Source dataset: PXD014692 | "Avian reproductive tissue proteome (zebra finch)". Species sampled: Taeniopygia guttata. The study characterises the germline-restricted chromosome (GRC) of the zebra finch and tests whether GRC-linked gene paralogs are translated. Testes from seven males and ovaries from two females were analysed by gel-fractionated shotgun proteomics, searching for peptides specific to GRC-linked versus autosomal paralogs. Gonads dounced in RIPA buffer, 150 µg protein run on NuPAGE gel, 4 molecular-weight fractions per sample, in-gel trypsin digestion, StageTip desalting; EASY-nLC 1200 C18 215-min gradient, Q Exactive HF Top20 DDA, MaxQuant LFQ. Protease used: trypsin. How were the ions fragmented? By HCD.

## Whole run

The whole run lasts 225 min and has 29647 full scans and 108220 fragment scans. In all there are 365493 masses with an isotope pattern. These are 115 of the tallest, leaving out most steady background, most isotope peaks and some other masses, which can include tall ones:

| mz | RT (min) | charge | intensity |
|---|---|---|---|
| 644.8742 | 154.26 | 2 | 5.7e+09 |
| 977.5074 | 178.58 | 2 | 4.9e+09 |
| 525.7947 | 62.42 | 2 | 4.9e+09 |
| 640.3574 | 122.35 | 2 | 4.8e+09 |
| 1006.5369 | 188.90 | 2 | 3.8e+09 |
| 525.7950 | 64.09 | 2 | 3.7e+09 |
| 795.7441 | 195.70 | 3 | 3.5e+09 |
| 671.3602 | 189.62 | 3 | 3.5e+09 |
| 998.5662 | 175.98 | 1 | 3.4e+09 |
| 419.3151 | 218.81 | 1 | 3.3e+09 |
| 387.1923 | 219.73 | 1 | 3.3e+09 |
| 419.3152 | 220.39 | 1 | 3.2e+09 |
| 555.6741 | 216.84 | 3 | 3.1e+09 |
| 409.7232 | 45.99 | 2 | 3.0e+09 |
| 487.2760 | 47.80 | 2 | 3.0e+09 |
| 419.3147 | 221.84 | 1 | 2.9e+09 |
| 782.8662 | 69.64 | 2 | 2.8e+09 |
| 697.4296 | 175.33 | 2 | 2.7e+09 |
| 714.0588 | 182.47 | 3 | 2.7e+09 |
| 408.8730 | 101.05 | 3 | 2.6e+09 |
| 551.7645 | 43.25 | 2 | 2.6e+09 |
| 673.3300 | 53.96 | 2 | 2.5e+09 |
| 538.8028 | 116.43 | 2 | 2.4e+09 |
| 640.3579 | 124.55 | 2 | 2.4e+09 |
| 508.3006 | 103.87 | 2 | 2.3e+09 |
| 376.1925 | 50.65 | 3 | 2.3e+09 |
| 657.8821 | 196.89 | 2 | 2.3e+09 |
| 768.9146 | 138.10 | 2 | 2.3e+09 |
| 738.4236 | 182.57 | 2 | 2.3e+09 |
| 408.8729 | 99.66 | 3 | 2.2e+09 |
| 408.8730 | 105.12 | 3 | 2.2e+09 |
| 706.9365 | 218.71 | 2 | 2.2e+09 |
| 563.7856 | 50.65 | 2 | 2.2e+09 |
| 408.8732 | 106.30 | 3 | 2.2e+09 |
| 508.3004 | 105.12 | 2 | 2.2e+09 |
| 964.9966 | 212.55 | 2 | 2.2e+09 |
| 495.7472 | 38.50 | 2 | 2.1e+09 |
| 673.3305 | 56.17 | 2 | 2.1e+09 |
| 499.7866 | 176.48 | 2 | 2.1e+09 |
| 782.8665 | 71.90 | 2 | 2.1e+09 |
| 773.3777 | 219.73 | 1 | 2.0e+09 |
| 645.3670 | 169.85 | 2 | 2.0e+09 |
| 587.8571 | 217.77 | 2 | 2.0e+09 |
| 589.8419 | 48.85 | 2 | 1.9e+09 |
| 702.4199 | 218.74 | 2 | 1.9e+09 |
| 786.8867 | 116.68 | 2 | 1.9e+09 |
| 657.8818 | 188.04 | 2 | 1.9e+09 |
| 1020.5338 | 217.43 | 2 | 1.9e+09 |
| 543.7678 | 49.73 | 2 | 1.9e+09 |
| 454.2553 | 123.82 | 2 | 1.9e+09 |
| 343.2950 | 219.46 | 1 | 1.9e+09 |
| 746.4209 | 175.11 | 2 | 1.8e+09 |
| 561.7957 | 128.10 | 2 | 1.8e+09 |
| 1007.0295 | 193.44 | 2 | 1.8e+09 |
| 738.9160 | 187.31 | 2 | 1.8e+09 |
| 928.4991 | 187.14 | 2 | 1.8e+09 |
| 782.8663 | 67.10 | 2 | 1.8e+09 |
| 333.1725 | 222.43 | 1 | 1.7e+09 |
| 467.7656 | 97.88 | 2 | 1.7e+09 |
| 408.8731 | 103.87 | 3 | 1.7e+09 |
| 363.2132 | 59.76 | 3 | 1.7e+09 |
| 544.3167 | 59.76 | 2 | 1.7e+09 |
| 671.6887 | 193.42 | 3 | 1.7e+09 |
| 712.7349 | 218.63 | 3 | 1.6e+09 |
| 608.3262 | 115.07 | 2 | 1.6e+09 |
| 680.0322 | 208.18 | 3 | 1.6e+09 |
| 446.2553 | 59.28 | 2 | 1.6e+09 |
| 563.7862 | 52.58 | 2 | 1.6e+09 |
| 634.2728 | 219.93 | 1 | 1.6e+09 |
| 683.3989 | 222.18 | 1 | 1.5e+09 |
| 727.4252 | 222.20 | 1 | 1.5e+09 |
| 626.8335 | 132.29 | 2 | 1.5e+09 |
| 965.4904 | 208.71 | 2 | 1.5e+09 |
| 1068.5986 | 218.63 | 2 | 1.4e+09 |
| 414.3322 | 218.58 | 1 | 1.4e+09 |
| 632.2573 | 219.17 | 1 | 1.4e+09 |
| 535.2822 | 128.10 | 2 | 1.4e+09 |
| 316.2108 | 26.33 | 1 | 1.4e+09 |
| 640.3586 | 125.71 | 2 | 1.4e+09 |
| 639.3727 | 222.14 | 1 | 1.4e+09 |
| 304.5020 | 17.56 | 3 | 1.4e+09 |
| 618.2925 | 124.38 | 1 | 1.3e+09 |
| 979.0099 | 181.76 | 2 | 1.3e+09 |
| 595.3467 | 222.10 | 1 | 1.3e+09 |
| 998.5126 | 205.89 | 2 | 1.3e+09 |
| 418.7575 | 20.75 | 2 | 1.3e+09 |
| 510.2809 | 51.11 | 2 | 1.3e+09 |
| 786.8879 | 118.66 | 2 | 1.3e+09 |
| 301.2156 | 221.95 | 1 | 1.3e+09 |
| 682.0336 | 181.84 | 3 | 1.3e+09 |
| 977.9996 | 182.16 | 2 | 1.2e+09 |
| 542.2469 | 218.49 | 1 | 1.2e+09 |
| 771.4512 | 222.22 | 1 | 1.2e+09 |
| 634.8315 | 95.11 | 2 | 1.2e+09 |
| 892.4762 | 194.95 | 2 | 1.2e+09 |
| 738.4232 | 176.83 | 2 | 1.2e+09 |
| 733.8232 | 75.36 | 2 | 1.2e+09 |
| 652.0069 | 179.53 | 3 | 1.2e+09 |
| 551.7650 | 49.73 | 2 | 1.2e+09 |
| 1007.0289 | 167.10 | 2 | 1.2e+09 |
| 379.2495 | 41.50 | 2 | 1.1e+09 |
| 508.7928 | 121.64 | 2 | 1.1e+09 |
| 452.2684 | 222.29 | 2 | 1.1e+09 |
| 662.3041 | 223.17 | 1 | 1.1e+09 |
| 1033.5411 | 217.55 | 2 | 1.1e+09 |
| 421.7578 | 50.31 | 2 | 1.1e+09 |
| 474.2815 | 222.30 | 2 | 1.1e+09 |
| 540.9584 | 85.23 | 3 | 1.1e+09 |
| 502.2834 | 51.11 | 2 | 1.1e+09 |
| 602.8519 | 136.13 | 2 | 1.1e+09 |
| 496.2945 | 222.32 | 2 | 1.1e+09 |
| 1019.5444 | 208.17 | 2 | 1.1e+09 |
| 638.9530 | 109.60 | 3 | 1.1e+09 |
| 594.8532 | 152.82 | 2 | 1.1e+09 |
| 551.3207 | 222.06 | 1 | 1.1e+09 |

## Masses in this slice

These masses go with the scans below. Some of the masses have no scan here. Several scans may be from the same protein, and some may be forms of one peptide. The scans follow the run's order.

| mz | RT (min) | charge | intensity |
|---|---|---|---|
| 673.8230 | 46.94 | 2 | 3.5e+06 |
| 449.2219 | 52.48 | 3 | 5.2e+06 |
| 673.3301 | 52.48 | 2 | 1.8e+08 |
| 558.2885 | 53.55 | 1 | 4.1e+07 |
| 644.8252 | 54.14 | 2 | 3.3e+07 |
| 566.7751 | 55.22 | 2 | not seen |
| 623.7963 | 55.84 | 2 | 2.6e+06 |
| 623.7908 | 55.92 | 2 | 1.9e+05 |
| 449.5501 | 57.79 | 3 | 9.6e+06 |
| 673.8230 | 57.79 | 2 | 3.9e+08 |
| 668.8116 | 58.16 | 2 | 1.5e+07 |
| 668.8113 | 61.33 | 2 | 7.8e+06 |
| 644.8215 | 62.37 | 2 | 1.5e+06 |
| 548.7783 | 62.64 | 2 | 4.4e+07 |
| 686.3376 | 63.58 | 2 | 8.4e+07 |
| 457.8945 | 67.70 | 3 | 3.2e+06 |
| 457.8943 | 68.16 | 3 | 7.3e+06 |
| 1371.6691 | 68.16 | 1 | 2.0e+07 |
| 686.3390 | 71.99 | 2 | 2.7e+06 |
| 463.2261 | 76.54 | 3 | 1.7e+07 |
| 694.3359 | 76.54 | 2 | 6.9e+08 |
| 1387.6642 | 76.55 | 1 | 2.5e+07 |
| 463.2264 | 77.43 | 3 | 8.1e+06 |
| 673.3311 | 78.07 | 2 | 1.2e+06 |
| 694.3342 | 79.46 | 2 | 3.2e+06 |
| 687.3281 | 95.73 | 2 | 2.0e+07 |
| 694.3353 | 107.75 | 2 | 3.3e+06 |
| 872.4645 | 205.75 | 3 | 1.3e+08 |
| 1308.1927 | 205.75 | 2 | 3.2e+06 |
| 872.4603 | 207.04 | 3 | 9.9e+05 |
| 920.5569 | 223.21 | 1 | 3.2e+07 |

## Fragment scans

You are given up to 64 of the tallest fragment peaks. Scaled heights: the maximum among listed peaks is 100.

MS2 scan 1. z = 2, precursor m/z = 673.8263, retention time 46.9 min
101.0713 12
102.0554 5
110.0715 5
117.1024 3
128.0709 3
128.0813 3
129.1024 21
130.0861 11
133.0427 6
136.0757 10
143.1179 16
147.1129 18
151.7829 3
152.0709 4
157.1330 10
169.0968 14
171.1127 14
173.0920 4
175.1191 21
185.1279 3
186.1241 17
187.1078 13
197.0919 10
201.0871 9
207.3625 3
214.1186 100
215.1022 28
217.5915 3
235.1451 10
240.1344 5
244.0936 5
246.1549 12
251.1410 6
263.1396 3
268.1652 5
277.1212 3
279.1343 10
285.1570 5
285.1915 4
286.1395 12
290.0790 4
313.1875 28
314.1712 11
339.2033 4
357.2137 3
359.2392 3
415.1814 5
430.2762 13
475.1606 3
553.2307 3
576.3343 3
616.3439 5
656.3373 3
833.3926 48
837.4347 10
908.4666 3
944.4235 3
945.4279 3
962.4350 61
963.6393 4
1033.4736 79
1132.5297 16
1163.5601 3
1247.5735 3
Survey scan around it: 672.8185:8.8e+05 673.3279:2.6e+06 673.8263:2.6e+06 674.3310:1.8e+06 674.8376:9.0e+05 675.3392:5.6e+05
Match: VNVAEC[+57.0215]GGEALAR as its M+1 isotope
Conf.: more likely than not
Not ruled out: VN[+0.9840]VAEC[+57.0215]GGEALAR [less likely]
The extra dalton could be deamidation or an isotope peak.
Assigned peaks (first sequence): 102.0554 is E immonium | 133.0427 is C(cam) immonium | 143.1179 is internal VA-CO | 157.1330 is internal AL-CO | 171.1127 is internal VA | 173.0920 is internal AE-CO | 175.1191 is y1 | 185.1279 is internal AL | 186.1241 is a2 | 197.0919 is b2-NH3 | 201.0871 is internal AE | 214.1186 is b2 | 244.0936 is internal GGE | 246.1549 is y2 | 285.1570 is internal NVA | 285.1915 is a3 | 290.0790 is internal EC[+57.0215] | 313.1875 is b3 | 314.1712 is internal EAL | 359.2392 is y3 | 430.2762 is y4 | 616.3439 is y6 | 656.3373 is y7-NH3 | 833.3926 is y8 | 944.4235 is y9-H2O | 945.4279 is y9-H2O isotope | 962.4350 is y9 | 1033.4736 is y10 | 1132.5297 is y11

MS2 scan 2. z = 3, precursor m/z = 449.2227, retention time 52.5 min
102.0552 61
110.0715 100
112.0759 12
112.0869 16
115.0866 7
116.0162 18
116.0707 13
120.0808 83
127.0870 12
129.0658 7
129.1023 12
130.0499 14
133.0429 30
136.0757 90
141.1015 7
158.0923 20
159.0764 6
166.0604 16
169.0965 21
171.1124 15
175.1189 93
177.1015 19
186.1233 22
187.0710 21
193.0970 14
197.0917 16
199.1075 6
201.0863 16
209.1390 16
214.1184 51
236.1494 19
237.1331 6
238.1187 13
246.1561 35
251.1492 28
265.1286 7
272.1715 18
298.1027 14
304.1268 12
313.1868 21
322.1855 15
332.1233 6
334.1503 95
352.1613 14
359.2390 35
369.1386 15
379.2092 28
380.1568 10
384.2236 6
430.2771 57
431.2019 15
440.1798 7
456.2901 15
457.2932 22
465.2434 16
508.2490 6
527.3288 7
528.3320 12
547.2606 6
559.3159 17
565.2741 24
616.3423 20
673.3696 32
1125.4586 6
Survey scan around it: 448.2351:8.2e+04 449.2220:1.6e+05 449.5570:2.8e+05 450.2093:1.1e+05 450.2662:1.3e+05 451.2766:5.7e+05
Match: VNVAEC[+57.0215]GGEALAR
Conf.: almost certain
Assigned peaks: 102.0552 is E immonium | 112.0869 is R-NH3 immonium | 133.0429 is C(cam) immonium | 158.0923 is y1-NH3 | 175.1189 is y1 | 186.1233 is a2 | 197.0917 is b2-NH3 | 214.1184 is b2 | 246.1561 is y2 | 313.1868 is b3 | 359.2390 is y3 | 384.2236 is b4 | 430.2771 is y4 | 559.3159 is y5 | 616.3423 is y6

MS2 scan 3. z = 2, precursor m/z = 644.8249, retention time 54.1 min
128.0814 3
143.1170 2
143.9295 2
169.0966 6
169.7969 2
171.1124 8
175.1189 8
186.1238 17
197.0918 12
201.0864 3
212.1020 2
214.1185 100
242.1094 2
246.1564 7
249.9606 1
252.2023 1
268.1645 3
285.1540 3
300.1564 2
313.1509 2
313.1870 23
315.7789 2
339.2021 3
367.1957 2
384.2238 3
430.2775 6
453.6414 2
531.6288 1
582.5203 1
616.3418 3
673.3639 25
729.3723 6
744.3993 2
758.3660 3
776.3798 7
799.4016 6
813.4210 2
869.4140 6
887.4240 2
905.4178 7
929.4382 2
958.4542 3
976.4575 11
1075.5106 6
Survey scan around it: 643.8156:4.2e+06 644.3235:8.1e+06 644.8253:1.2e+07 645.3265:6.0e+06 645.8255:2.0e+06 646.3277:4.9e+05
Compared with scan 2, this peptide measures about 57.01 Da lighter. The peaks in common include that scan's b2, b3, b4, y1, y2, y4 and y6.
Match: VNVAECGGEALAR
Conf.: highly likely
Assigned peaks: 143.1170 is internal VA-CO | 171.1124 is internal VA | 175.1189 is y1 | 186.1238 is a2 | 197.0918 is b2-NH3 | 201.0864 is internal AE | 214.1185 is b2 | 246.1564 is y2 | 285.1540 is internal NVA | 300.1564 is internal VAE | 313.1870 is b3 | 367.1957 is b4-NH3 | 384.2238 is b4 | 430.2775 is y4 | 616.3418 is y6 | 673.3639 is y7 | 758.3660 is y8-H2O | 776.3798 is y8 | 905.4178 is y9 | 976.4575 is y10

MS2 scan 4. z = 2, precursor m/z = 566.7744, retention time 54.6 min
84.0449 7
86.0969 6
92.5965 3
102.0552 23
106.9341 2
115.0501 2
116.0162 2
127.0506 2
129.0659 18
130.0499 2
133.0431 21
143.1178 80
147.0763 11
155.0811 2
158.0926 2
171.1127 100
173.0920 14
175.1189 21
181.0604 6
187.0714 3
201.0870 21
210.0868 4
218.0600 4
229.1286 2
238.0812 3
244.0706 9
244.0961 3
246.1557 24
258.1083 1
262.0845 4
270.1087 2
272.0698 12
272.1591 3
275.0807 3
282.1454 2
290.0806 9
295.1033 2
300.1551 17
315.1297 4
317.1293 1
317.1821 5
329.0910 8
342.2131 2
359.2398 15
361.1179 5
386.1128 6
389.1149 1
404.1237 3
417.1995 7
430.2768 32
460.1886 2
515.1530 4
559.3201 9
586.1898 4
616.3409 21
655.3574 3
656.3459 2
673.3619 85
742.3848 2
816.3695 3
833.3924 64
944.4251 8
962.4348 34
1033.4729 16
Against scan 3, this peptide measures about 156.10 Da lighter. The peaks in common include that scan's y1, y2, y4, y6 and y7.
Match: VAEC[+57.0215]GGEALAR
Conf.: almost certain
Assigned peaks: 84.0449 is E-H2O immonium | 86.0969 is L/I immonium | 102.0552 is E immonium | 115.0501 is internal GG | 133.0431 is C(cam) immonium | 143.1178 is a2 | 158.0926 is y1-NH3 | 171.1127 is b2 | 173.0920 is internal AE-CO | 175.1189 is y1 | 187.0714 is internal GE | 201.0870 is internal AE | 218.0600 is internal C[+57.0215]G | 229.1286 is y2-NH3 | 246.1557 is y2 | 258.1083 is internal GEA | 262.0845 is internal EC[+57.0215]-CO | 272.0698 is internal EC[+57.0215]-H2O | 272.1591 is a3 | 275.0807 is internal C[+57.0215]GG | 282.1454 is b3-H2O | 290.0806 is internal EC[+57.0215] | 300.1551 is b3 | 315.1297 is internal GGEA | 342.2131 is y3-NH3 | 359.2398 is y3 | 361.1179 is internal AEC[+57.0215] | 404.1237 is internal EC[+57.0215]GG | 417.1995 is y8++ | 430.2768 is y4 | 460.1886 is b4 | 559.3201 is y5 | 616.3409 is y6 | 655.3574 is y7-H2O | 673.3619 is y7 | 816.3695 is y8-NH3 | 833.3924 is y8 | 944.4251 is y9-H2O | 962.4348 is y9 | 1033.4729 is y10

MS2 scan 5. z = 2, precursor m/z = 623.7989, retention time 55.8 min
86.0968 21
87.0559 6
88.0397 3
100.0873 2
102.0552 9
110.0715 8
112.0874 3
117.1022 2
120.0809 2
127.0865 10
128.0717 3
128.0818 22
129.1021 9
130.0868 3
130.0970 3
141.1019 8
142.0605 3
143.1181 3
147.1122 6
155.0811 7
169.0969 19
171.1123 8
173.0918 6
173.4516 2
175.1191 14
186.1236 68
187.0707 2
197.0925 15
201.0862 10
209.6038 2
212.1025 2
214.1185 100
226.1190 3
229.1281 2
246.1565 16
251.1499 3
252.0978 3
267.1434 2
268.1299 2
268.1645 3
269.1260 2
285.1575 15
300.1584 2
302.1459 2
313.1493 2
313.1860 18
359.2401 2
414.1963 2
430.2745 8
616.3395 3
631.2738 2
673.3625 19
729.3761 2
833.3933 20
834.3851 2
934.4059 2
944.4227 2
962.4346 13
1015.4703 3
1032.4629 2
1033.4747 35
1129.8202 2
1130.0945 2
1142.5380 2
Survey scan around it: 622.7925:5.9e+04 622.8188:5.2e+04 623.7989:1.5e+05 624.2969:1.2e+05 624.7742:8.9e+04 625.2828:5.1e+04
Relative to scan 3, this peptide measures about 42.05 Da lighter. Shared peaks include scan 3's y1, y2, y4, y6 and y7.
Match: NVAEC[+57.0215]GGEALAR
Conf.: almost certain
Assigned peaks: 86.0968 is L/I immonium | 87.0559 is a1 | 102.0552 is E immonium | 112.0874 is R-NH3 immonium | 143.1181 is internal VA-CO | 171.1123 is internal VA | 173.0918 is internal AE-CO | 175.1191 is y1 | 186.1236 is a2 | 187.0707 is internal GE | 197.0925 is b2-NH3 | 201.0862 is internal AE | 214.1185 is b2 | 229.1281 is y2-NH3 | 246.1565 is y2 | 267.1434 is b3-H2O | 268.1299 is b3-NH3 | 285.1575 is b3 | 300.1584 is y6-NH3++ | 359.2401 is y3 | 414.1963 is b4 | 430.2745 is y4 | 616.3395 is y6 | 673.3625 is y7 | 833.3933 is y8 | 944.4227 is y9-H2O | 962.4346 is y9 | 1015.4703 is y10-H2O | 1033.4747 is y10

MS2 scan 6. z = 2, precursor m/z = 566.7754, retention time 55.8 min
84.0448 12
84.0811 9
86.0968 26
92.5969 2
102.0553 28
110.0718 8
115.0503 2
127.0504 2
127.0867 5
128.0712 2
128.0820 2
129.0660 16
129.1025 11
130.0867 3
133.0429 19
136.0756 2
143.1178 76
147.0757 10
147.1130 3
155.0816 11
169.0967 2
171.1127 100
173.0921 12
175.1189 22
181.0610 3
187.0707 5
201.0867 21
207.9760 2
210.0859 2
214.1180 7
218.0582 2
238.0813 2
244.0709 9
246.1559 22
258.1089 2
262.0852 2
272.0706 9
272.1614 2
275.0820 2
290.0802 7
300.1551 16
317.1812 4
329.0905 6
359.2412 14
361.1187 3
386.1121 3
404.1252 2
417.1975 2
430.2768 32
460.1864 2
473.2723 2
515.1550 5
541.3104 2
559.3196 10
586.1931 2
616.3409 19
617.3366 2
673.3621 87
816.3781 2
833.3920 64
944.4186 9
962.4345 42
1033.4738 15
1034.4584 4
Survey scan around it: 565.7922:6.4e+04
The same precursor as scan 4. Shared peaks include that scan's y4, y5, y6, y7, y8, y8++, y9 and y10.
Match: VAEC[+57.0215]GGEALAR
Conf.: almost certain
Assigned peaks: 84.0448 is E-H2O immonium | 86.0968 is L/I immonium | 102.0553 is E immonium | 115.0503 is internal GG | 133.0429 is C(cam) immonium | 143.1178 is a2 | 171.1127 is b2 | 173.0921 is internal AE-CO | 175.1189 is y1 | 187.0707 is internal GE | 201.0867 is internal AE | 218.0582 is internal C[+57.0215]G | 246.1559 is y2 | 258.1089 is internal GEA | 262.0852 is internal EC[+57.0215]-CO | 272.0706 is internal EC[+57.0215]-H2O | 272.1614 is a3 | 275.0820 is internal C[+57.0215]GG | 290.0802 is internal EC[+57.0215] | 300.1551 is b3 | 359.2412 is y3 | 361.1187 is internal AEC[+57.0215] | 404.1252 is internal EC[+57.0215]GG | 417.1975 is y8++ | 430.2768 is y4 | 460.1864 is b4 | 541.3104 is y5-H2O | 559.3196 is y5 | 616.3409 is y6 | 673.3621 is y7 | 833.3920 is y8 | 944.4186 is y9-H2O | 962.4345 is y9 | 1033.4738 is y10

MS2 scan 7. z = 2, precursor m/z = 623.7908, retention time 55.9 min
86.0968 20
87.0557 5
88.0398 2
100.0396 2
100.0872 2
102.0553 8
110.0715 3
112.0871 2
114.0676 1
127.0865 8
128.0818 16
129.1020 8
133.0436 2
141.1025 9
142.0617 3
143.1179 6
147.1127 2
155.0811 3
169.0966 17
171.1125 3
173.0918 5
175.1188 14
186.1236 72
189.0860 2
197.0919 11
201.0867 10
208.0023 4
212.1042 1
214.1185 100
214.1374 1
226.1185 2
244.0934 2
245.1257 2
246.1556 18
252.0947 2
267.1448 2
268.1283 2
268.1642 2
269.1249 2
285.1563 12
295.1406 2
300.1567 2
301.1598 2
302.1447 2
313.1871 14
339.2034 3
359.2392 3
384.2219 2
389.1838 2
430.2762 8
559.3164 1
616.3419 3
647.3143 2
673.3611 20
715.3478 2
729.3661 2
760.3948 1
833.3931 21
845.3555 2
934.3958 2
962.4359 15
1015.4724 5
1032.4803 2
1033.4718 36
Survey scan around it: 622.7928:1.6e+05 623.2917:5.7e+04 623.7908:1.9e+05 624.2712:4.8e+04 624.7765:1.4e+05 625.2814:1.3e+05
The same precursor as scan 5 and at about the same time. Recurring here: scan 5's y2, y3, y4, y6, y7, y8, y9 and y10.
Match: NVAEC[+57.0215]GGEALAR
Conf.: highly likely
Assigned peaks: 86.0968 is L/I immonium | 87.0557 is a1 | 102.0553 is E immonium | 112.0871 is R-NH3 immonium | 133.0436 is C(cam) immonium | 143.1179 is internal VA-CO | 171.1125 is internal VA | 173.0918 is internal AE-CO | 175.1188 is y1 | 186.1236 is a2 | 197.0919 is b2-NH3 | 201.0867 is internal AE | 214.1185 is b2 | 244.0934 is internal GGE | 246.1556 is y2 | 267.1448 is b3-H2O | 268.1283 is b3-NH3 | 285.1563 is b3 | 300.1567 is internal VAE | 359.2392 is y3 | 430.2762 is y4 | 559.3164 is y5 | 616.3419 is y6 | 673.3611 is y7 | 833.3931 is y8 | 962.4359 is y9 | 1033.4718 is y10

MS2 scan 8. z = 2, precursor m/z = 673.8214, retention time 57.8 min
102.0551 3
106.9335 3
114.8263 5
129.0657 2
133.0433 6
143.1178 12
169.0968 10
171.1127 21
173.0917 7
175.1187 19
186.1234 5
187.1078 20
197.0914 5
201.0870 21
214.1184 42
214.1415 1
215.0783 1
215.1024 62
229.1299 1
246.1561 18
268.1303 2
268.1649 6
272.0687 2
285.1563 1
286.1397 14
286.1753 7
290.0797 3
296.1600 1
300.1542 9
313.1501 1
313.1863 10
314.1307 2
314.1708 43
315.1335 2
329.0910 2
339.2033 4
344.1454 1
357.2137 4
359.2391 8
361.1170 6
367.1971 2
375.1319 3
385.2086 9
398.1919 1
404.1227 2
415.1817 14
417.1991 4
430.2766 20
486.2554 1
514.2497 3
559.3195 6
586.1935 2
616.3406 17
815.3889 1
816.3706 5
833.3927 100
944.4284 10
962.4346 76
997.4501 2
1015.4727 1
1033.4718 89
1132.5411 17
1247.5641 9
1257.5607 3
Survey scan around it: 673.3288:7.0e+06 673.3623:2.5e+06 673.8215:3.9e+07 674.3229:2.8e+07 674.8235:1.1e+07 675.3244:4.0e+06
Compared with scan 2, the neutral mass is about 0.98 Da heavier. The peaks in common include that scan's y1, y2, y3, y4, y5 and y6. Moved by the same mass: that scan's b2 to 215.1024, b3 to 314.1708, b4 to 385.2086.
Match: VN[+0.9840]VAEC[+57.0215]GGEALAR
Conf.: almost certain
Assigned peaks: 102.0551 is E immonium | 133.0433 is C(cam) immonium | 143.1178 is internal VA-CO | 171.1127 is internal VA | 173.0917 is internal AE-CO | 175.1187 is y1 | 187.1078 is a2 | 197.0914 is b2-H2O | 201.0870 is internal AE | 215.1024 is b2 | 229.1299 is y2-NH3 | 246.1561 is y2 | 272.0687 is internal EC[+57.0215]-H2O | 286.1397 is internal N[+0.9840]VA | 286.1753 is a3 | 290.0797 is internal EC[+57.0215] | 296.1600 is b3-H2O | 300.1542 is internal VAE | 314.1708 is b3 | 357.2137 is a4 | 359.2391 is y3 | 361.1170 is internal AEC[+57.0215] | 367.1971 is b4-H2O | 385.2086 is b4 | 404.1227 is internal EC[+57.0215]GG | 415.1817 is internal N[+0.9840]VAE | 417.1991 is y8++ | 430.2766 is y4 | 486.2554 is a5 | 514.2497 is b5 | 559.3195 is y5 | 616.3406 is y6 | 815.3889 is y8-H2O | 816.3706 is y8-NH3 | 833.3927 is y8 | 944.4284 is y9-H2O | 962.4346 is y9 | 1033.4718 is y10 | 1132.5411 is y11 | 1247.5641 is y12

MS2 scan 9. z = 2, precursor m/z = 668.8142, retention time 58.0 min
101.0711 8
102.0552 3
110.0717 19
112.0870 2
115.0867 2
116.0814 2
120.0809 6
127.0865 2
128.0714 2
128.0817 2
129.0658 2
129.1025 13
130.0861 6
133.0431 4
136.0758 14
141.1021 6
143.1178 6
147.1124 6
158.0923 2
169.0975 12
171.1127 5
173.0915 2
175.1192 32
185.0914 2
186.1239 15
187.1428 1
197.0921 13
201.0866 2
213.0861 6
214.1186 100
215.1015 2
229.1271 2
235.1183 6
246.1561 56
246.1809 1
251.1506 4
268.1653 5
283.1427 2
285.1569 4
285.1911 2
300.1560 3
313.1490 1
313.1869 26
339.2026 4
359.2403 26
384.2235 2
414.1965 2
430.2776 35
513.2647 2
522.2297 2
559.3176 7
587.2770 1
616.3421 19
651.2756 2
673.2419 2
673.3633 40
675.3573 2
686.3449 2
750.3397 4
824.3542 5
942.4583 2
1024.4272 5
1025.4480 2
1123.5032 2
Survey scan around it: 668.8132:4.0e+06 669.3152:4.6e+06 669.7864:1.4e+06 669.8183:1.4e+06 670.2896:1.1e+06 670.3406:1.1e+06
Against scan 2, this peptide measures about 9.03 Da lighter. Shared peaks include scan 2's b3, b4, y1, y2, y3, y4, y5 and y6.
Match: VNVAEC[+47.9847]GGEALAR
Conf.: highly likely
Assigned peaks: 102.0552 is E immonium | 112.0870 is R-NH3 immonium | 143.1178 is internal VA-CO | 158.0923 is y1-NH3 | 171.1127 is internal VA | 173.0915 is internal AE-CO | 175.1192 is y1 | 186.1239 is a2 | 197.0921 is b2-NH3 | 201.0866 is internal AE | 214.1186 is b2 | 229.1271 is y2-NH3 | 246.1561 is y2 | 285.1569 is internal NVA | 285.1911 is a3 | 300.1560 is internal VAE | 313.1869 is b3 | 359.2403 is y3 | 384.2235 is b4 | 414.1965 is internal NVAE | 430.2776 is y4 | 513.2647 is b5 | 559.3176 is y5 | 616.3421 is y6 | 673.3633 is y7 | 824.3542 is y8 | 1024.4272 is y10 | 1123.5032 is y11

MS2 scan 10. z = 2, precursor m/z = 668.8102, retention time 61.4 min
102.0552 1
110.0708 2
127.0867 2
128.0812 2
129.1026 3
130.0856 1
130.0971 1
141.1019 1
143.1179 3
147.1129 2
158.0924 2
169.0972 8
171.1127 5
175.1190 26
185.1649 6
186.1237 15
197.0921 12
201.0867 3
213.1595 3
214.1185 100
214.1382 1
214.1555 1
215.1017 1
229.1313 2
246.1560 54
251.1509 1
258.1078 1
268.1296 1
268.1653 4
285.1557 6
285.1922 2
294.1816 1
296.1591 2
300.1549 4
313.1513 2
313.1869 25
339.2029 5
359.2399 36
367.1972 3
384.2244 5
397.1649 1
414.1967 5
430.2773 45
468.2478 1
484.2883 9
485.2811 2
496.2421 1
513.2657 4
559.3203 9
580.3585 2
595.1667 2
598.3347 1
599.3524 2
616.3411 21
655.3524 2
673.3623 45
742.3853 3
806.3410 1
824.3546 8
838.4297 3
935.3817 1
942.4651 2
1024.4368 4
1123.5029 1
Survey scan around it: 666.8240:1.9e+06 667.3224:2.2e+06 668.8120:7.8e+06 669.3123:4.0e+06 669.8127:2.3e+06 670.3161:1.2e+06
The same precursor as scan 9, but 3 min later. Recurring here: that scan's y3, y4, y5, y6, y7, y8, y10 and y11.
Match: VNVAEC[+47.9847]GGEALAR
Conf.: highly likely
Assigned peaks: 102.0552 is E immonium | 143.1179 is internal VA-CO | 158.0924 is y1-NH3 | 171.1127 is internal VA | 175.1190 is y1 | 186.1237 is a2 | 197.0921 is b2-NH3 | 201.0867 is internal AE | 214.1185 is b2 | 229.1313 is y2-NH3 | 246.1560 is y2 | 258.1078 is internal GEA | 285.1557 is internal NVA | 285.1922 is a3 | 296.1591 is b3-NH3 | 300.1549 is internal VAE | 313.1869 is b3 | 359.2399 is y3 | 367.1972 is b4-NH3 | 384.2244 is b4 | 414.1967 is internal NVAE | 430.2773 is y4 | 496.2421 is b5-NH3 | 513.2657 is b5 | 559.3203 is y5 | 598.3347 is y6-H2O | 616.3411 is y6 | 655.3524 is y7-H2O | 673.3623 is y7 | 806.3410 is y8-H2O | 824.3546 is y8 | 935.3817 is y9-H2O | 1024.4368 is y10 | 1123.5029 is y11

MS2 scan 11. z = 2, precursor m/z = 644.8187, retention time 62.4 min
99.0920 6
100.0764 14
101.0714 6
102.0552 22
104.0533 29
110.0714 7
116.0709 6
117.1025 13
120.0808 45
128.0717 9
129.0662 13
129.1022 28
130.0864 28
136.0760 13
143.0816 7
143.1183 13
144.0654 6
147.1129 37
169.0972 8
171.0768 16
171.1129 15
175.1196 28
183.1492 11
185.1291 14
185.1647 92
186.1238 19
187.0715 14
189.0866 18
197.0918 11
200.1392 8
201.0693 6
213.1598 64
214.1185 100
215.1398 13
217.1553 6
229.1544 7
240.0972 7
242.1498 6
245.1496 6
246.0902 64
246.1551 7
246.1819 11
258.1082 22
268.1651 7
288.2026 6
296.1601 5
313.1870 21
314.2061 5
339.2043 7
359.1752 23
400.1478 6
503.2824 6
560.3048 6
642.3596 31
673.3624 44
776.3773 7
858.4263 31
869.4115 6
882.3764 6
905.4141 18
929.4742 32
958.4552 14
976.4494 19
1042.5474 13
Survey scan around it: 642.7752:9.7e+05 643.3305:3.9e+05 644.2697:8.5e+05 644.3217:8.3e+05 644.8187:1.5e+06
Same precursor as scan 3, but 8 min later. Recurring here: scan 3's b2, b3, y1, y2, y7, y8, y9 and y10.
Match: VNVAECGGEALAR
Conf.: almost certain
Assigned peaks: 102.0552 is E immonium | 175.1196 is y1 | 186.1238 is a2 | 197.0918 is b2-NH3 | 214.1185 is b2 | 240.0972 is internal GEA-H2O | 246.1551 is y2 | 258.1082 is internal GEA | 296.1601 is b3-NH3 | 313.1870 is b3 | 673.3624 is y7 | 776.3773 is y8 | 905.4141 is y9 | 976.4494 is y10

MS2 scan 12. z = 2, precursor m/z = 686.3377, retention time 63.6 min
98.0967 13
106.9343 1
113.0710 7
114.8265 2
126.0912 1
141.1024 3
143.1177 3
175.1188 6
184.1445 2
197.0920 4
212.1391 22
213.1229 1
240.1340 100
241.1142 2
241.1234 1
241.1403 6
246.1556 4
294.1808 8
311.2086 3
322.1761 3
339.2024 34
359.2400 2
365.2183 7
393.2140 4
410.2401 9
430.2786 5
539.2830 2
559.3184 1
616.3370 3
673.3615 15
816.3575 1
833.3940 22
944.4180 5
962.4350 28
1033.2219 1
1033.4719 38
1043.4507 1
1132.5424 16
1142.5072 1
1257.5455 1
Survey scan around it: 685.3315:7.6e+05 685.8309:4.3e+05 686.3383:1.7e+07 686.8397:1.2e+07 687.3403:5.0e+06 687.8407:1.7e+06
Compared with scan 2, the neutral mass is about 26.01 Da heavier. Shared peaks include scan 2's y1, y2, y3, y4, y5 and y6. Moved by the same mass: scan 2's b2 to 240.1340, b3 to 339.2024, b4 to 410.2401.
Match: [+26.0157]-VNVAEC[+57.0215]GGEALAR
Conf.: more likely than not
Assigned peaks: 98.0967 is a1 | 126.0912 is b1 | 175.1188 is y1 | 212.1391 is a2 | 240.1340 is b2 | 246.1556 is y2 | 311.2086 is a3 | 322.1761 is b3-NH3 | 339.2024 is b3 | 359.2400 is y3 | 393.2140 is b4-NH3 | 410.2401 is b4 | 430.2786 is y4 | 539.2830 is b5 | 559.3184 is y5 | 616.3370 is y6 | 673.3615 is y7 | 833.3940 is y8 | 944.4180 is y9-H2O | 962.4350 is y9 | 1033.4719 is y10 | 1132.5424 is y11

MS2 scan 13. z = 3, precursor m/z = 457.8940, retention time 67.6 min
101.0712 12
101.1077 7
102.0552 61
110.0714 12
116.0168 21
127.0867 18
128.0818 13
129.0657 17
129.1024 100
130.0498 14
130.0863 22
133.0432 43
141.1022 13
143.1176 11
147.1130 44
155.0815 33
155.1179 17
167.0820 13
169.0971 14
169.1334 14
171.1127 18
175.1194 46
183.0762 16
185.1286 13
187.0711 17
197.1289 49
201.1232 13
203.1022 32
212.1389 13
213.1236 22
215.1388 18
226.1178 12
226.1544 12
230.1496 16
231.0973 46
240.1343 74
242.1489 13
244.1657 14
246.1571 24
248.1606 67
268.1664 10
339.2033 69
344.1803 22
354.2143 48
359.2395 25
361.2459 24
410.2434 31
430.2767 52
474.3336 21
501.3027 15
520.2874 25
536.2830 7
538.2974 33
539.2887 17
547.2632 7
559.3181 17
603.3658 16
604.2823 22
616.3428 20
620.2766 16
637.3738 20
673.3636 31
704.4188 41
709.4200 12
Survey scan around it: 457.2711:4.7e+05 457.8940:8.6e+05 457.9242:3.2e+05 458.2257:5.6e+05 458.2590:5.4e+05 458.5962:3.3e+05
Against scan 2, this peptide measures about 26.01 Da heavier. The peaks in common include scan 2's y1, y2, y3, y4, y5 and y6. Moved by the same mass: scan 2's b2 to 240.1343, b3 to 339.2033, b4 to 410.2434.
Match: [+26.0157]-VNVAEC[+57.0215]GGEALAR
Conf.: highly likely
Assigned peaks: 102.0552 is E immonium | 133.0432 is C(cam) immonium | 175.1194 is y1 | 212.1389 is a2 | 240.1343 is b2 | 246.1571 is y2 | 339.2033 is b3 | 359.2395 is y3 | 410.2434 is b4 | 430.2767 is y4 | 539.2887 is b5 | 559.3181 is y5 | 616.3428 is y6 | 673.3636 is y7

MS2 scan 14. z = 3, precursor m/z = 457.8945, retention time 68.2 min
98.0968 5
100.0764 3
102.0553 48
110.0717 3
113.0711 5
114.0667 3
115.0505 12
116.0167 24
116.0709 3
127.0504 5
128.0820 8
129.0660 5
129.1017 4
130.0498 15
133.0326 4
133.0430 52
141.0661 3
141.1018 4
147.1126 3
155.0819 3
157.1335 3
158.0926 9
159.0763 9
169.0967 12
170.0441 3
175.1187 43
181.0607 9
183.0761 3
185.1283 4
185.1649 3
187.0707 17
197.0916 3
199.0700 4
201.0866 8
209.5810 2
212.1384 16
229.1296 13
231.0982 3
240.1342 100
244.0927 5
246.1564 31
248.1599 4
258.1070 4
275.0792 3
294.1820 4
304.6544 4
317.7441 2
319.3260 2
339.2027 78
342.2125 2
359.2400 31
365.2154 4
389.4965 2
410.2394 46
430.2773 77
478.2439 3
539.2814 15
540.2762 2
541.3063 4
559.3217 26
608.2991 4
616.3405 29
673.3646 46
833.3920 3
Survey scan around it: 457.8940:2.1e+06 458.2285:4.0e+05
Same precursor as scan 13. The peaks in common include scan 13's b5, y1, y2, y3, y4, y5, y6 and y7.
Match: [+26.0157]-VNVAEC[+57.0215]GGEALAR
Conf.: highly likely
Assigned peaks: 98.0968 is a1 | 102.0553 is E immonium | 115.0505 is internal GG | 133.0430 is C(cam) immonium | 157.1335 is internal AL-CO | 158.0926 is y1-NH3 | 159.0763 is internal GE-CO | 175.1187 is y1 | 183.0761 is internal AE-H2O | 185.1283 is internal AL | 187.0707 is internal GE | 201.0866 is internal AE | 212.1384 is a2 | 229.1296 is y2-NH3 | 240.1342 is b2 | 244.0927 is internal GGE | 246.1564 is y2 | 258.1070 is internal GEA | 275.0792 is internal C[+57.0215]GG | 339.2027 is b3 | 342.2125 is y3-NH3 | 359.2400 is y3 | 410.2394 is b4 | 430.2773 is y4 | 539.2814 is b5 | 541.3063 is y5-H2O | 559.3217 is y5 | 616.3405 is y6 | 673.3646 is y7 | 833.3920 is y8

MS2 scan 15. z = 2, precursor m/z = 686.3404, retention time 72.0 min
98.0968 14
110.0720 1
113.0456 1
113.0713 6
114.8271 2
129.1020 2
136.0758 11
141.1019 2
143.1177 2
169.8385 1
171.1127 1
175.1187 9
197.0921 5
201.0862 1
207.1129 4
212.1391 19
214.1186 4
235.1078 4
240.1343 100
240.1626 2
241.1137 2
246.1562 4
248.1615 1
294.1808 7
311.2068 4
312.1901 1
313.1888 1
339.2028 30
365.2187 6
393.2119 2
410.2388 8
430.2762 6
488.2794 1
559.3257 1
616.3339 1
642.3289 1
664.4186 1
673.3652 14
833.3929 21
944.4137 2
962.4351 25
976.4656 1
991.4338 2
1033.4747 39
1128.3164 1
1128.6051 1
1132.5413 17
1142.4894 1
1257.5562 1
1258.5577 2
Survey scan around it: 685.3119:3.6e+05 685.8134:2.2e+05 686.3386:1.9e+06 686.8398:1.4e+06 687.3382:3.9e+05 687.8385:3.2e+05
The same neutral mass as scan 14, at another charge, but 4 min later. The peaks in common include scan 14's b2, b3, b4, y1, y2, y4, y7 and y8.
Match: [+26.0157]-VNVAEC[+57.0215]GGEALAR
Conf.: highly likely
Assigned peaks: 98.0968 is a1 | 143.1177 is internal VA-CO | 171.1127 is internal VA | 175.1187 is y1 | 201.0862 is internal AE | 212.1391 is a2 | 214.1186 is internal NV | 240.1343 is b2 | 246.1562 is y2 | 311.2068 is a3 | 339.2028 is b3 | 393.2119 is b4-NH3 | 410.2388 is b4 | 430.2762 is y4 | 673.3652 is y7 | 833.3929 is y8 | 962.4351 is y9 | 1033.4747 is y10 | 1132.5413 is y11

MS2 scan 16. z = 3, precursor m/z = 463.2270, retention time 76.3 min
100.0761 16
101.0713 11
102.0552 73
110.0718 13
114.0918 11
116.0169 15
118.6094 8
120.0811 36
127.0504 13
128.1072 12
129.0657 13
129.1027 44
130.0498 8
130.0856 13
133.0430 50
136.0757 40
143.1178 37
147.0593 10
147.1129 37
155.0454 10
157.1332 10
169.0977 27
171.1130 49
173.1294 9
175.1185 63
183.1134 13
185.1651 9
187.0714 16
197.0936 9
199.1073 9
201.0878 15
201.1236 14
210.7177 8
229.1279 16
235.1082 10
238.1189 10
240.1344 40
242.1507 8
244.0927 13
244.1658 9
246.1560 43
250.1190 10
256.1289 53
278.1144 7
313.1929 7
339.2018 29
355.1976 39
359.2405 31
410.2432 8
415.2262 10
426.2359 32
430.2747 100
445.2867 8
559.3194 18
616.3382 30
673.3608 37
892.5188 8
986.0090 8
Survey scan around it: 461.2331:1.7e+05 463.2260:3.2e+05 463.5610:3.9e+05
Against scan 2, this peptide measures about 42.01 Da heavier. Recurring here: scan 2's y1, y2, y3, y4, y5 and y6. Shifted by that mass: scan 2's b2 to 256.1289, b3 to 355.1976, b4 to 426.2359.
Match: [+42.0106]-VNVAEC[+57.0215]GGEALAR
Conf.: highly likely
Assigned peaks: 102.0552 is E immonium | 114.0918 is a1 | 133.0430 is C(cam) immonium | 175.1185 is y1 | 229.1279 is y2-NH3 | 238.1189 is b2-H2O | 244.0927 is internal GGE | 246.1560 is y2 | 256.1289 is b2 | 355.1976 is b3 | 359.2405 is y3 | 426.2359 is b4 | 430.2747 is y4 | 559.3194 is y5 | 616.3382 is y6 | 673.3608 is y7

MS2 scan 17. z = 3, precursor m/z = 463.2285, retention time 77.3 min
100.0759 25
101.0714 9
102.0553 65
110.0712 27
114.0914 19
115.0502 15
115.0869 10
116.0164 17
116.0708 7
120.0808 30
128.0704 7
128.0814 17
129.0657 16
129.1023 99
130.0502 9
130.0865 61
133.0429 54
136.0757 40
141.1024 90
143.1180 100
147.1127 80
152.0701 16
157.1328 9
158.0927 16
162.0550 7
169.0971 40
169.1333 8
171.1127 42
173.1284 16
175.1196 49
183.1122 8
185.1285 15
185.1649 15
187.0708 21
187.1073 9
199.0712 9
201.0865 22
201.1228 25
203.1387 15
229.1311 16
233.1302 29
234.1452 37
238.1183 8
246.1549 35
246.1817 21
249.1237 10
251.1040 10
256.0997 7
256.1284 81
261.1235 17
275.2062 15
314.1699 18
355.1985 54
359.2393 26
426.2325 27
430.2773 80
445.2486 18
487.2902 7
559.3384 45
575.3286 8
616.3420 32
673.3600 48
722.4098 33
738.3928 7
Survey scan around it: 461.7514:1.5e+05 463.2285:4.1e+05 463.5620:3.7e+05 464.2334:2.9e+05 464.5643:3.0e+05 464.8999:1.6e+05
Same precursor as scan 16. The peaks in common include that scan's b3, b4, y1, y2, y3, y4, y6 and y7.
Match: [+42.0106]-VNVAEC[+57.0215]GGEALAR
Conf.: highly likely
Assigned peaks: 102.0553 is E immonium | 114.0914 is a1 | 133.0429 is C(cam) immonium | 158.0927 is y1-NH3 | 175.1196 is y1 | 229.1311 is y2-NH3 | 238.1183 is b2-H2O | 246.1549 is y2 | 256.1284 is b2 | 314.1699 is internal EAL | 355.1985 is b3 | 359.2393 is y3 | 426.2325 is b4 | 430.2773 is y4 | 616.3420 is y6 | 673.3600 is y7

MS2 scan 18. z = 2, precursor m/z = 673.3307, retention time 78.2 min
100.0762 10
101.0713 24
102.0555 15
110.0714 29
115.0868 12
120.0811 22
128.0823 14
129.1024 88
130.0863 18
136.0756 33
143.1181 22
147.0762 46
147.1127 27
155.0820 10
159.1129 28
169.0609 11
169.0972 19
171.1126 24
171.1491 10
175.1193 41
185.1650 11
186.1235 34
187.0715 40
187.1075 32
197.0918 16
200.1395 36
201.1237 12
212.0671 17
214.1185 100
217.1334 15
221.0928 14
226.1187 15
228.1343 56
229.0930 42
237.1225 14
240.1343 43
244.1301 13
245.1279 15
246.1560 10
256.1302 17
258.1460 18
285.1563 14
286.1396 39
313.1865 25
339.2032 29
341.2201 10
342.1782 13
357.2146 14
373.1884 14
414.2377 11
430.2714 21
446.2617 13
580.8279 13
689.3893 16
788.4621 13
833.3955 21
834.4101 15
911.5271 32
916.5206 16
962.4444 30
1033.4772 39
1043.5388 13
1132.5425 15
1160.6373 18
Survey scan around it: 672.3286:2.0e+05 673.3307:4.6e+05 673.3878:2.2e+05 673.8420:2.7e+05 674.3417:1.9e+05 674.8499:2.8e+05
The same neutral mass as scan 2, in a different charge state, but 26 min later. The peaks in common include scan 2's b2, b3, y1 and y2.
Match: VNVAEC[+57.0215]GGEALAR
Conf.: almost certain
Assigned peaks: 102.0555 is E immonium | 175.1193 is y1 | 186.1235 is a2 | 197.0918 is b2-NH3 | 214.1185 is b2 | 246.1560 is y2 | 285.1563 is internal NVA | 313.1865 is b3 | 833.3955 is y8 | 962.4444 is y9 | 1033.4772 is y10 | 1132.5425 is y11

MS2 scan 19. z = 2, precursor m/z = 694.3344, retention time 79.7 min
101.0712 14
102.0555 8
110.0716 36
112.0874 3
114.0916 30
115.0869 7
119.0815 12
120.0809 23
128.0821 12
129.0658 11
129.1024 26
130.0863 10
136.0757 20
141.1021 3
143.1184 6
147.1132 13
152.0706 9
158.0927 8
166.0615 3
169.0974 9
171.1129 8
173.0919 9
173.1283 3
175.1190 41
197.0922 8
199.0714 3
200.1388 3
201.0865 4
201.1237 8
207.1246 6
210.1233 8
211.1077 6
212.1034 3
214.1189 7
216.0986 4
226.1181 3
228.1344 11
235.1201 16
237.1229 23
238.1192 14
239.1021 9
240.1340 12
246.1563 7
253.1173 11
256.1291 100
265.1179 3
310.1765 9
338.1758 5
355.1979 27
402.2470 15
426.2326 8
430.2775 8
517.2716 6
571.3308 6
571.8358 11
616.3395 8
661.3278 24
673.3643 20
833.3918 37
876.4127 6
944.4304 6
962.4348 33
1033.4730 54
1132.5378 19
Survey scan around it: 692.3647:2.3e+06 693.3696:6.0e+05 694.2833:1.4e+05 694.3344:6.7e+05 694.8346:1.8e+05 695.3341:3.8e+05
The same neutral mass as scan 16, at another charge, but 3 min later. The peaks in common include that scan's b2, b3, b4, y1, y2, y4, y6 and y7.
Match: [+42.0106]-VNVAEC[+57.0215]GGEALAR
Conf.: more likely than not
Assigned peaks: 102.0555 is E immonium | 112.0874 is R-NH3 immonium | 114.0916 is a1 | 143.1184 is internal VA-CO | 158.0927 is y1-NH3 | 171.1129 is internal VA | 173.0919 is internal AE-CO | 175.1190 is y1 | 201.0865 is internal AE | 214.1189 is internal NV | 228.1344 is a2 | 238.1192 is b2-H2O | 239.1021 is b2-NH3 | 246.1563 is y2 | 256.1291 is b2 | 355.1979 is b3 | 426.2326 is b4 | 430.2775 is y4 | 616.3395 is y6 | 673.3643 is y7 | 833.3918 is y8 | 944.4304 is y9-H2O | 962.4348 is y9 | 1033.4730 is y10 | 1132.5378 is y11

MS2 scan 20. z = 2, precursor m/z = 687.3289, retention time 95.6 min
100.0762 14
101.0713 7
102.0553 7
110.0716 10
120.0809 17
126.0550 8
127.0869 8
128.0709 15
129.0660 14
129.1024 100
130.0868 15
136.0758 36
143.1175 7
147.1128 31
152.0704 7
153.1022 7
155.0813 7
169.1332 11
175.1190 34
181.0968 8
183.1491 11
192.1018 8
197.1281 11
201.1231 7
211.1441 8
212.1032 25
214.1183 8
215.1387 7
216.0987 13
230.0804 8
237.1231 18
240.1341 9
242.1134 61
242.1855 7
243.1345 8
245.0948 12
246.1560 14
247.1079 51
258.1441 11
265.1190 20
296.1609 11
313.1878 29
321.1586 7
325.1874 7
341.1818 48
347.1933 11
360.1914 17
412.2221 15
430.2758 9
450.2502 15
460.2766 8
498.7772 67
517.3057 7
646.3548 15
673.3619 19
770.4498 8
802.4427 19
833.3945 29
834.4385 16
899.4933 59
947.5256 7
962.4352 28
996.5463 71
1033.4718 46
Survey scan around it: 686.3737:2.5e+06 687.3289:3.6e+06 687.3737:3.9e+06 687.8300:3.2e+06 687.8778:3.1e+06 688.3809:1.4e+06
Against scan 18, this peptide measures about 28.00 Da heavier. Recurring here: that scan's y1, y2, y8, y9 and y10. Shifted by that mass: scan 18's b2 to 242.1134, b3 to 341.1818.
Match: [+27.9949]-VNVAEC[+57.0215]GGEALAR
Conf.: highly likely
Assigned peaks: 100.0762 is a1 | 102.0553 is E immonium | 128.0709 is b1 | 175.1190 is y1 | 214.1183 is a2 | 242.1134 is b2 | 246.1560 is y2 | 313.1878 is a3 | 341.1818 is b3 | 412.2221 is b4 | 430.2758 is y4 | 673.3619 is y7 | 833.3945 is y8 | 962.4352 is y9 | 1033.4718 is y10

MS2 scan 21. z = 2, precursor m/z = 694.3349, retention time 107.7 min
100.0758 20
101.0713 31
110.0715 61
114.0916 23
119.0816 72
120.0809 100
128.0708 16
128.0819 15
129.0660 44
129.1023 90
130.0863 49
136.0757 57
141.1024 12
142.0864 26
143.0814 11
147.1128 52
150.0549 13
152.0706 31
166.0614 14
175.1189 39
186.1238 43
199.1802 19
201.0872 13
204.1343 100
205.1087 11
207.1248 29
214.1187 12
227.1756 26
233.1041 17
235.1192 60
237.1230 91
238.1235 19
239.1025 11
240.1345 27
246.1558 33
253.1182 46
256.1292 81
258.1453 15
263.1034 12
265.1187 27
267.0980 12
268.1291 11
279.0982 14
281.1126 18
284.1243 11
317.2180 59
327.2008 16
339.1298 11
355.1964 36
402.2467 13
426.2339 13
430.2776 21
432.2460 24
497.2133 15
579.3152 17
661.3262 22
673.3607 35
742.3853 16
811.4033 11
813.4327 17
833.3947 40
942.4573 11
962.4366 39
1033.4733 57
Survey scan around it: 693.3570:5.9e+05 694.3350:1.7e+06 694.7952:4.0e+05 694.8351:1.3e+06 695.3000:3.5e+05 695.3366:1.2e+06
Same neutral mass as scan 16, at another charge, but 31 min later. The peaks in common include scan 16's b2, b3, b4, y1, y2, y4 and y7.
Match: [+42.0106]-VNVAEC[+57.0215]GGEALAR
Conf.: highly likely
Assigned peaks: 114.0916 is a1 | 142.0864 is b1 | 175.1189 is y1 | 239.1025 is b2-NH3 | 246.1558 is y2 | 256.1292 is b2 | 327.2008 is a3 | 355.1964 is b3 | 426.2339 is b4 | 430.2776 is y4 | 673.3607 is y7 | 833.3947 is y8 | 962.4366 is y9 | 1033.4733 is y10

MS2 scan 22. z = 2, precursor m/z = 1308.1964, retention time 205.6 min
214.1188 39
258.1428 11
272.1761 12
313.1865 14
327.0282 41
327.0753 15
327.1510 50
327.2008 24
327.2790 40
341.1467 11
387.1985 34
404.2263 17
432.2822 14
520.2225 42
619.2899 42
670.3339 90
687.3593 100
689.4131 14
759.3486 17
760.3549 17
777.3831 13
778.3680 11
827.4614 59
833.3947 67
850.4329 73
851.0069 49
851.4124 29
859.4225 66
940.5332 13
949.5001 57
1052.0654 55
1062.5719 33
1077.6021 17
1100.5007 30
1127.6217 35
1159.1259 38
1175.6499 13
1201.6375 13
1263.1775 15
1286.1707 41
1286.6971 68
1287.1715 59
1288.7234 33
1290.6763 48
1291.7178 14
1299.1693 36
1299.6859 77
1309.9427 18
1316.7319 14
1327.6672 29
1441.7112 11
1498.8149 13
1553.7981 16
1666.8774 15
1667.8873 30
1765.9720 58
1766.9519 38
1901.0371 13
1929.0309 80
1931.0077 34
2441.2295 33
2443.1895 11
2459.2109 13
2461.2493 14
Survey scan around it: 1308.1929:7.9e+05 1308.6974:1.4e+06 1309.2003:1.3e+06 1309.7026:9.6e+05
Match: VNVAEC[+57.0215]GGEALARLLIVYPWTQR
Conf.: almost certain
Assigned peaks: 214.1188 is b2 | 313.1865 is b3 | 387.1985 is y3-NH3 | 404.2263 is y3 | 670.3339 is y5-NH3 | 687.3593 is y5 | 833.3947 is y6-NH3 | 850.4329 is y6 | 949.5001 is y7 | 1052.0654 is y18++ | 1062.5719 is y8 | 1100.5007 is b11 | 1175.6499 is y9 | 1201.6375 is y21++ | 1288.7234 is y10 | 1299.1693 is p-H2O++ | 1299.6859 is p-NH3++ | 1327.6672 is b13 | 1553.7981 is b15 | 1666.8774 is b16 | 1765.9720 is b17 | 1901.0371 is a18 | 1929.0309 is b18 | 2441.2295 is b22

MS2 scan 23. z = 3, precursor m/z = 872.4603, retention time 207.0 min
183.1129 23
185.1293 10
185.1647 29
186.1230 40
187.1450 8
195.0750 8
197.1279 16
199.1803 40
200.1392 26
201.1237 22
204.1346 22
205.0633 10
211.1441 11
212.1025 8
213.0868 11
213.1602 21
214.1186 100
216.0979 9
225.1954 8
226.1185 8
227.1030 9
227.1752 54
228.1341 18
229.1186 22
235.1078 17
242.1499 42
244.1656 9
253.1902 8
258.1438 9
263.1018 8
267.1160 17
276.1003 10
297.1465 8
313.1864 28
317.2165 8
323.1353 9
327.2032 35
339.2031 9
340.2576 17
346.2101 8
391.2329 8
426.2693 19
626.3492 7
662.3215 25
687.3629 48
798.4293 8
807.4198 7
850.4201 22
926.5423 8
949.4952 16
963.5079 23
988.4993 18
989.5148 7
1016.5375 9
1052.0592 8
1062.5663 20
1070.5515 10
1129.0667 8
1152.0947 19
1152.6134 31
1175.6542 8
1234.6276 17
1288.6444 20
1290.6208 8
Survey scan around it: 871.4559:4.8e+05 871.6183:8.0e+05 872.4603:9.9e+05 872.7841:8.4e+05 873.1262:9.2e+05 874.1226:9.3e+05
Same neutral mass as scan 22, in a different charge state. Recurring here: scan 22's b2, b3, y5, y6, y7, y8, y9 and y18++.
Match: VNVAEC[+57.0215]GGEALARLLIVYPWTQR
Conf.: highly likely
Assigned peaks: 186.1230 is a2 | 214.1186 is b2 | 313.1864 is b3 | 340.2576 is internal LLI | 687.3629 is y5 | 850.4201 is y6 | 949.4952 is y7 | 1052.0592 is y18++ | 1062.5663 is y8 | 1152.0947 is y20++ | 1175.6542 is y9

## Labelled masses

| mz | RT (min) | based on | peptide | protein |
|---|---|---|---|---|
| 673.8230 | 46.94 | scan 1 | VNVAEC[+57.0215]GGEALAR as its M+1 isotope (uncertain) | Hemoglobin subunit beta (B5G106) (or a close relative) |
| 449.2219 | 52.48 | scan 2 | VNVAEC[+57.0215]GGEALAR | Hemoglobin subunit beta (B5G106) (or a close relative) |
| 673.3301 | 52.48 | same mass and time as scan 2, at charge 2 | VNVAEC[+57.0215]GGEALAR | Hemoglobin subunit beta (B5G106) (or a close relative) |
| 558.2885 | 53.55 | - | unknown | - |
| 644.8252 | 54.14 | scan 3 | VNVAECGGEALAR | Hemoglobin subunit beta (B5G106) (or a close relative) |
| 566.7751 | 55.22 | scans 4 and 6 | VAEC[+57.0215]GGEALAR | Hemoglobin subunit beta (B5G106) (or a close relative) |
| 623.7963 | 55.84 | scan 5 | NVAEC[+57.0215]GGEALAR | Hemoglobin subunit beta (B5G106) (or a close relative) |
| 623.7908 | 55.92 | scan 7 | NVAEC[+57.0215]GGEALAR | Hemoglobin subunit beta (B5G106) (or a close relative) |
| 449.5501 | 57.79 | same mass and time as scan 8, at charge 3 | VN[+0.9840]VAEC[+57.0215]GGEALAR | Hemoglobin subunit beta (B5G106) (or a close relative) |
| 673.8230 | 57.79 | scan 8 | VN[+0.9840]VAEC[+57.0215]GGEALAR | Hemoglobin subunit beta (B5G106) (or a close relative) |
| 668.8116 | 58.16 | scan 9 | VNVAEC[+47.9847]GGEALAR | Hemoglobin subunit beta (B5G106) (or a close relative) |
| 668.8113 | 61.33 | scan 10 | VNVAEC[+47.9847]GGEALAR | Hemoglobin subunit beta (B5G106) (or a close relative) |
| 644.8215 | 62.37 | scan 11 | VNVAECGGEALAR | Hemoglobin subunit beta (B5G106) (or a close relative) |
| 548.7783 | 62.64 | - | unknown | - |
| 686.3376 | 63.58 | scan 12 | [+26.0157]-VNVAEC[+57.0215]GGEALAR (uncertain) | Hemoglobin subunit beta (B5G106) (or a close relative), if the peptide is right |
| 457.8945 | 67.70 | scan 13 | [+26.0157]-VNVAEC[+57.0215]GGEALAR | Hemoglobin subunit beta (B5G106) (or a close relative) |
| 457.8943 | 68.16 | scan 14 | [+26.0157]-VNVAEC[+57.0215]GGEALAR | Hemoglobin subunit beta (B5G106) (or a close relative) |
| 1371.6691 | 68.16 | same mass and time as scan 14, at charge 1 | [+26.0157]-VNVAEC[+57.0215]GGEALAR | Hemoglobin subunit beta (B5G106) (or a close relative) |
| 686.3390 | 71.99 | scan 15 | [+26.0157]-VNVAEC[+57.0215]GGEALAR | Hemoglobin subunit beta (B5G106) (or a close relative) |
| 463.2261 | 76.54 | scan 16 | [+42.0106]-VNVAEC[+57.0215]GGEALAR | Hemoglobin subunit beta (B5G106) (or a close relative) |
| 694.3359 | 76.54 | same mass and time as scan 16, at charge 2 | [+42.0106]-VNVAEC[+57.0215]GGEALAR | Hemoglobin subunit beta (B5G106) (or a close relative) |
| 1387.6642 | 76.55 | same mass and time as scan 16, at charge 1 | [+42.0106]-VNVAEC[+57.0215]GGEALAR | Hemoglobin subunit beta (B5G106) (or a close relative) |
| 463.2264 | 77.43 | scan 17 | [+42.0106]-VNVAEC[+57.0215]GGEALAR | Hemoglobin subunit beta (B5G106) (or a close relative) |
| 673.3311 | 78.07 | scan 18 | VNVAEC[+57.0215]GGEALAR | Hemoglobin subunit beta (B5G106) (or a close relative) |
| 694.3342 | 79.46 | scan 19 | [+42.0106]-VNVAEC[+57.0215]GGEALAR (uncertain) | Hemoglobin subunit beta (B5G106) (or a close relative), if the peptide is right |
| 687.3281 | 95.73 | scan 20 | [+27.9949]-VNVAEC[+57.0215]GGEALAR | Hemoglobin subunit beta (B5G106) (or a close relative) |
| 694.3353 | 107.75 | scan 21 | [+42.0106]-VNVAEC[+57.0215]GGEALAR | Hemoglobin subunit beta (B5G106) (or a close relative) |
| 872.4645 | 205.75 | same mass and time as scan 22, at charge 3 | VNVAEC[+57.0215]GGEALARLLIVYPWTQR | Hemoglobin subunit beta (B5G106) (or a close relative) |
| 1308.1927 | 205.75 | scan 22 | VNVAEC[+57.0215]GGEALARLLIVYPWTQR | Hemoglobin subunit beta (B5G106) (or a close relative) |
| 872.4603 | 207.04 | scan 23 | VNVAEC[+57.0215]GGEALARLLIVYPWTQR | Hemoglobin subunit beta (B5G106) (or a close relative) |
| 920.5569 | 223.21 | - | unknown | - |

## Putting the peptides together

- Scans 1, 2, 3, 4, 5, 6, 7, 8, 9, 10, 11, 13, 14, 15, 16, 17, 18, 20, 21, 22 and 23: 4 peptides of Hemoglobin subunit beta (B5G106). These scans cover residues 19-41 of its 147 residues. Scans 12 and 19 may belong here too.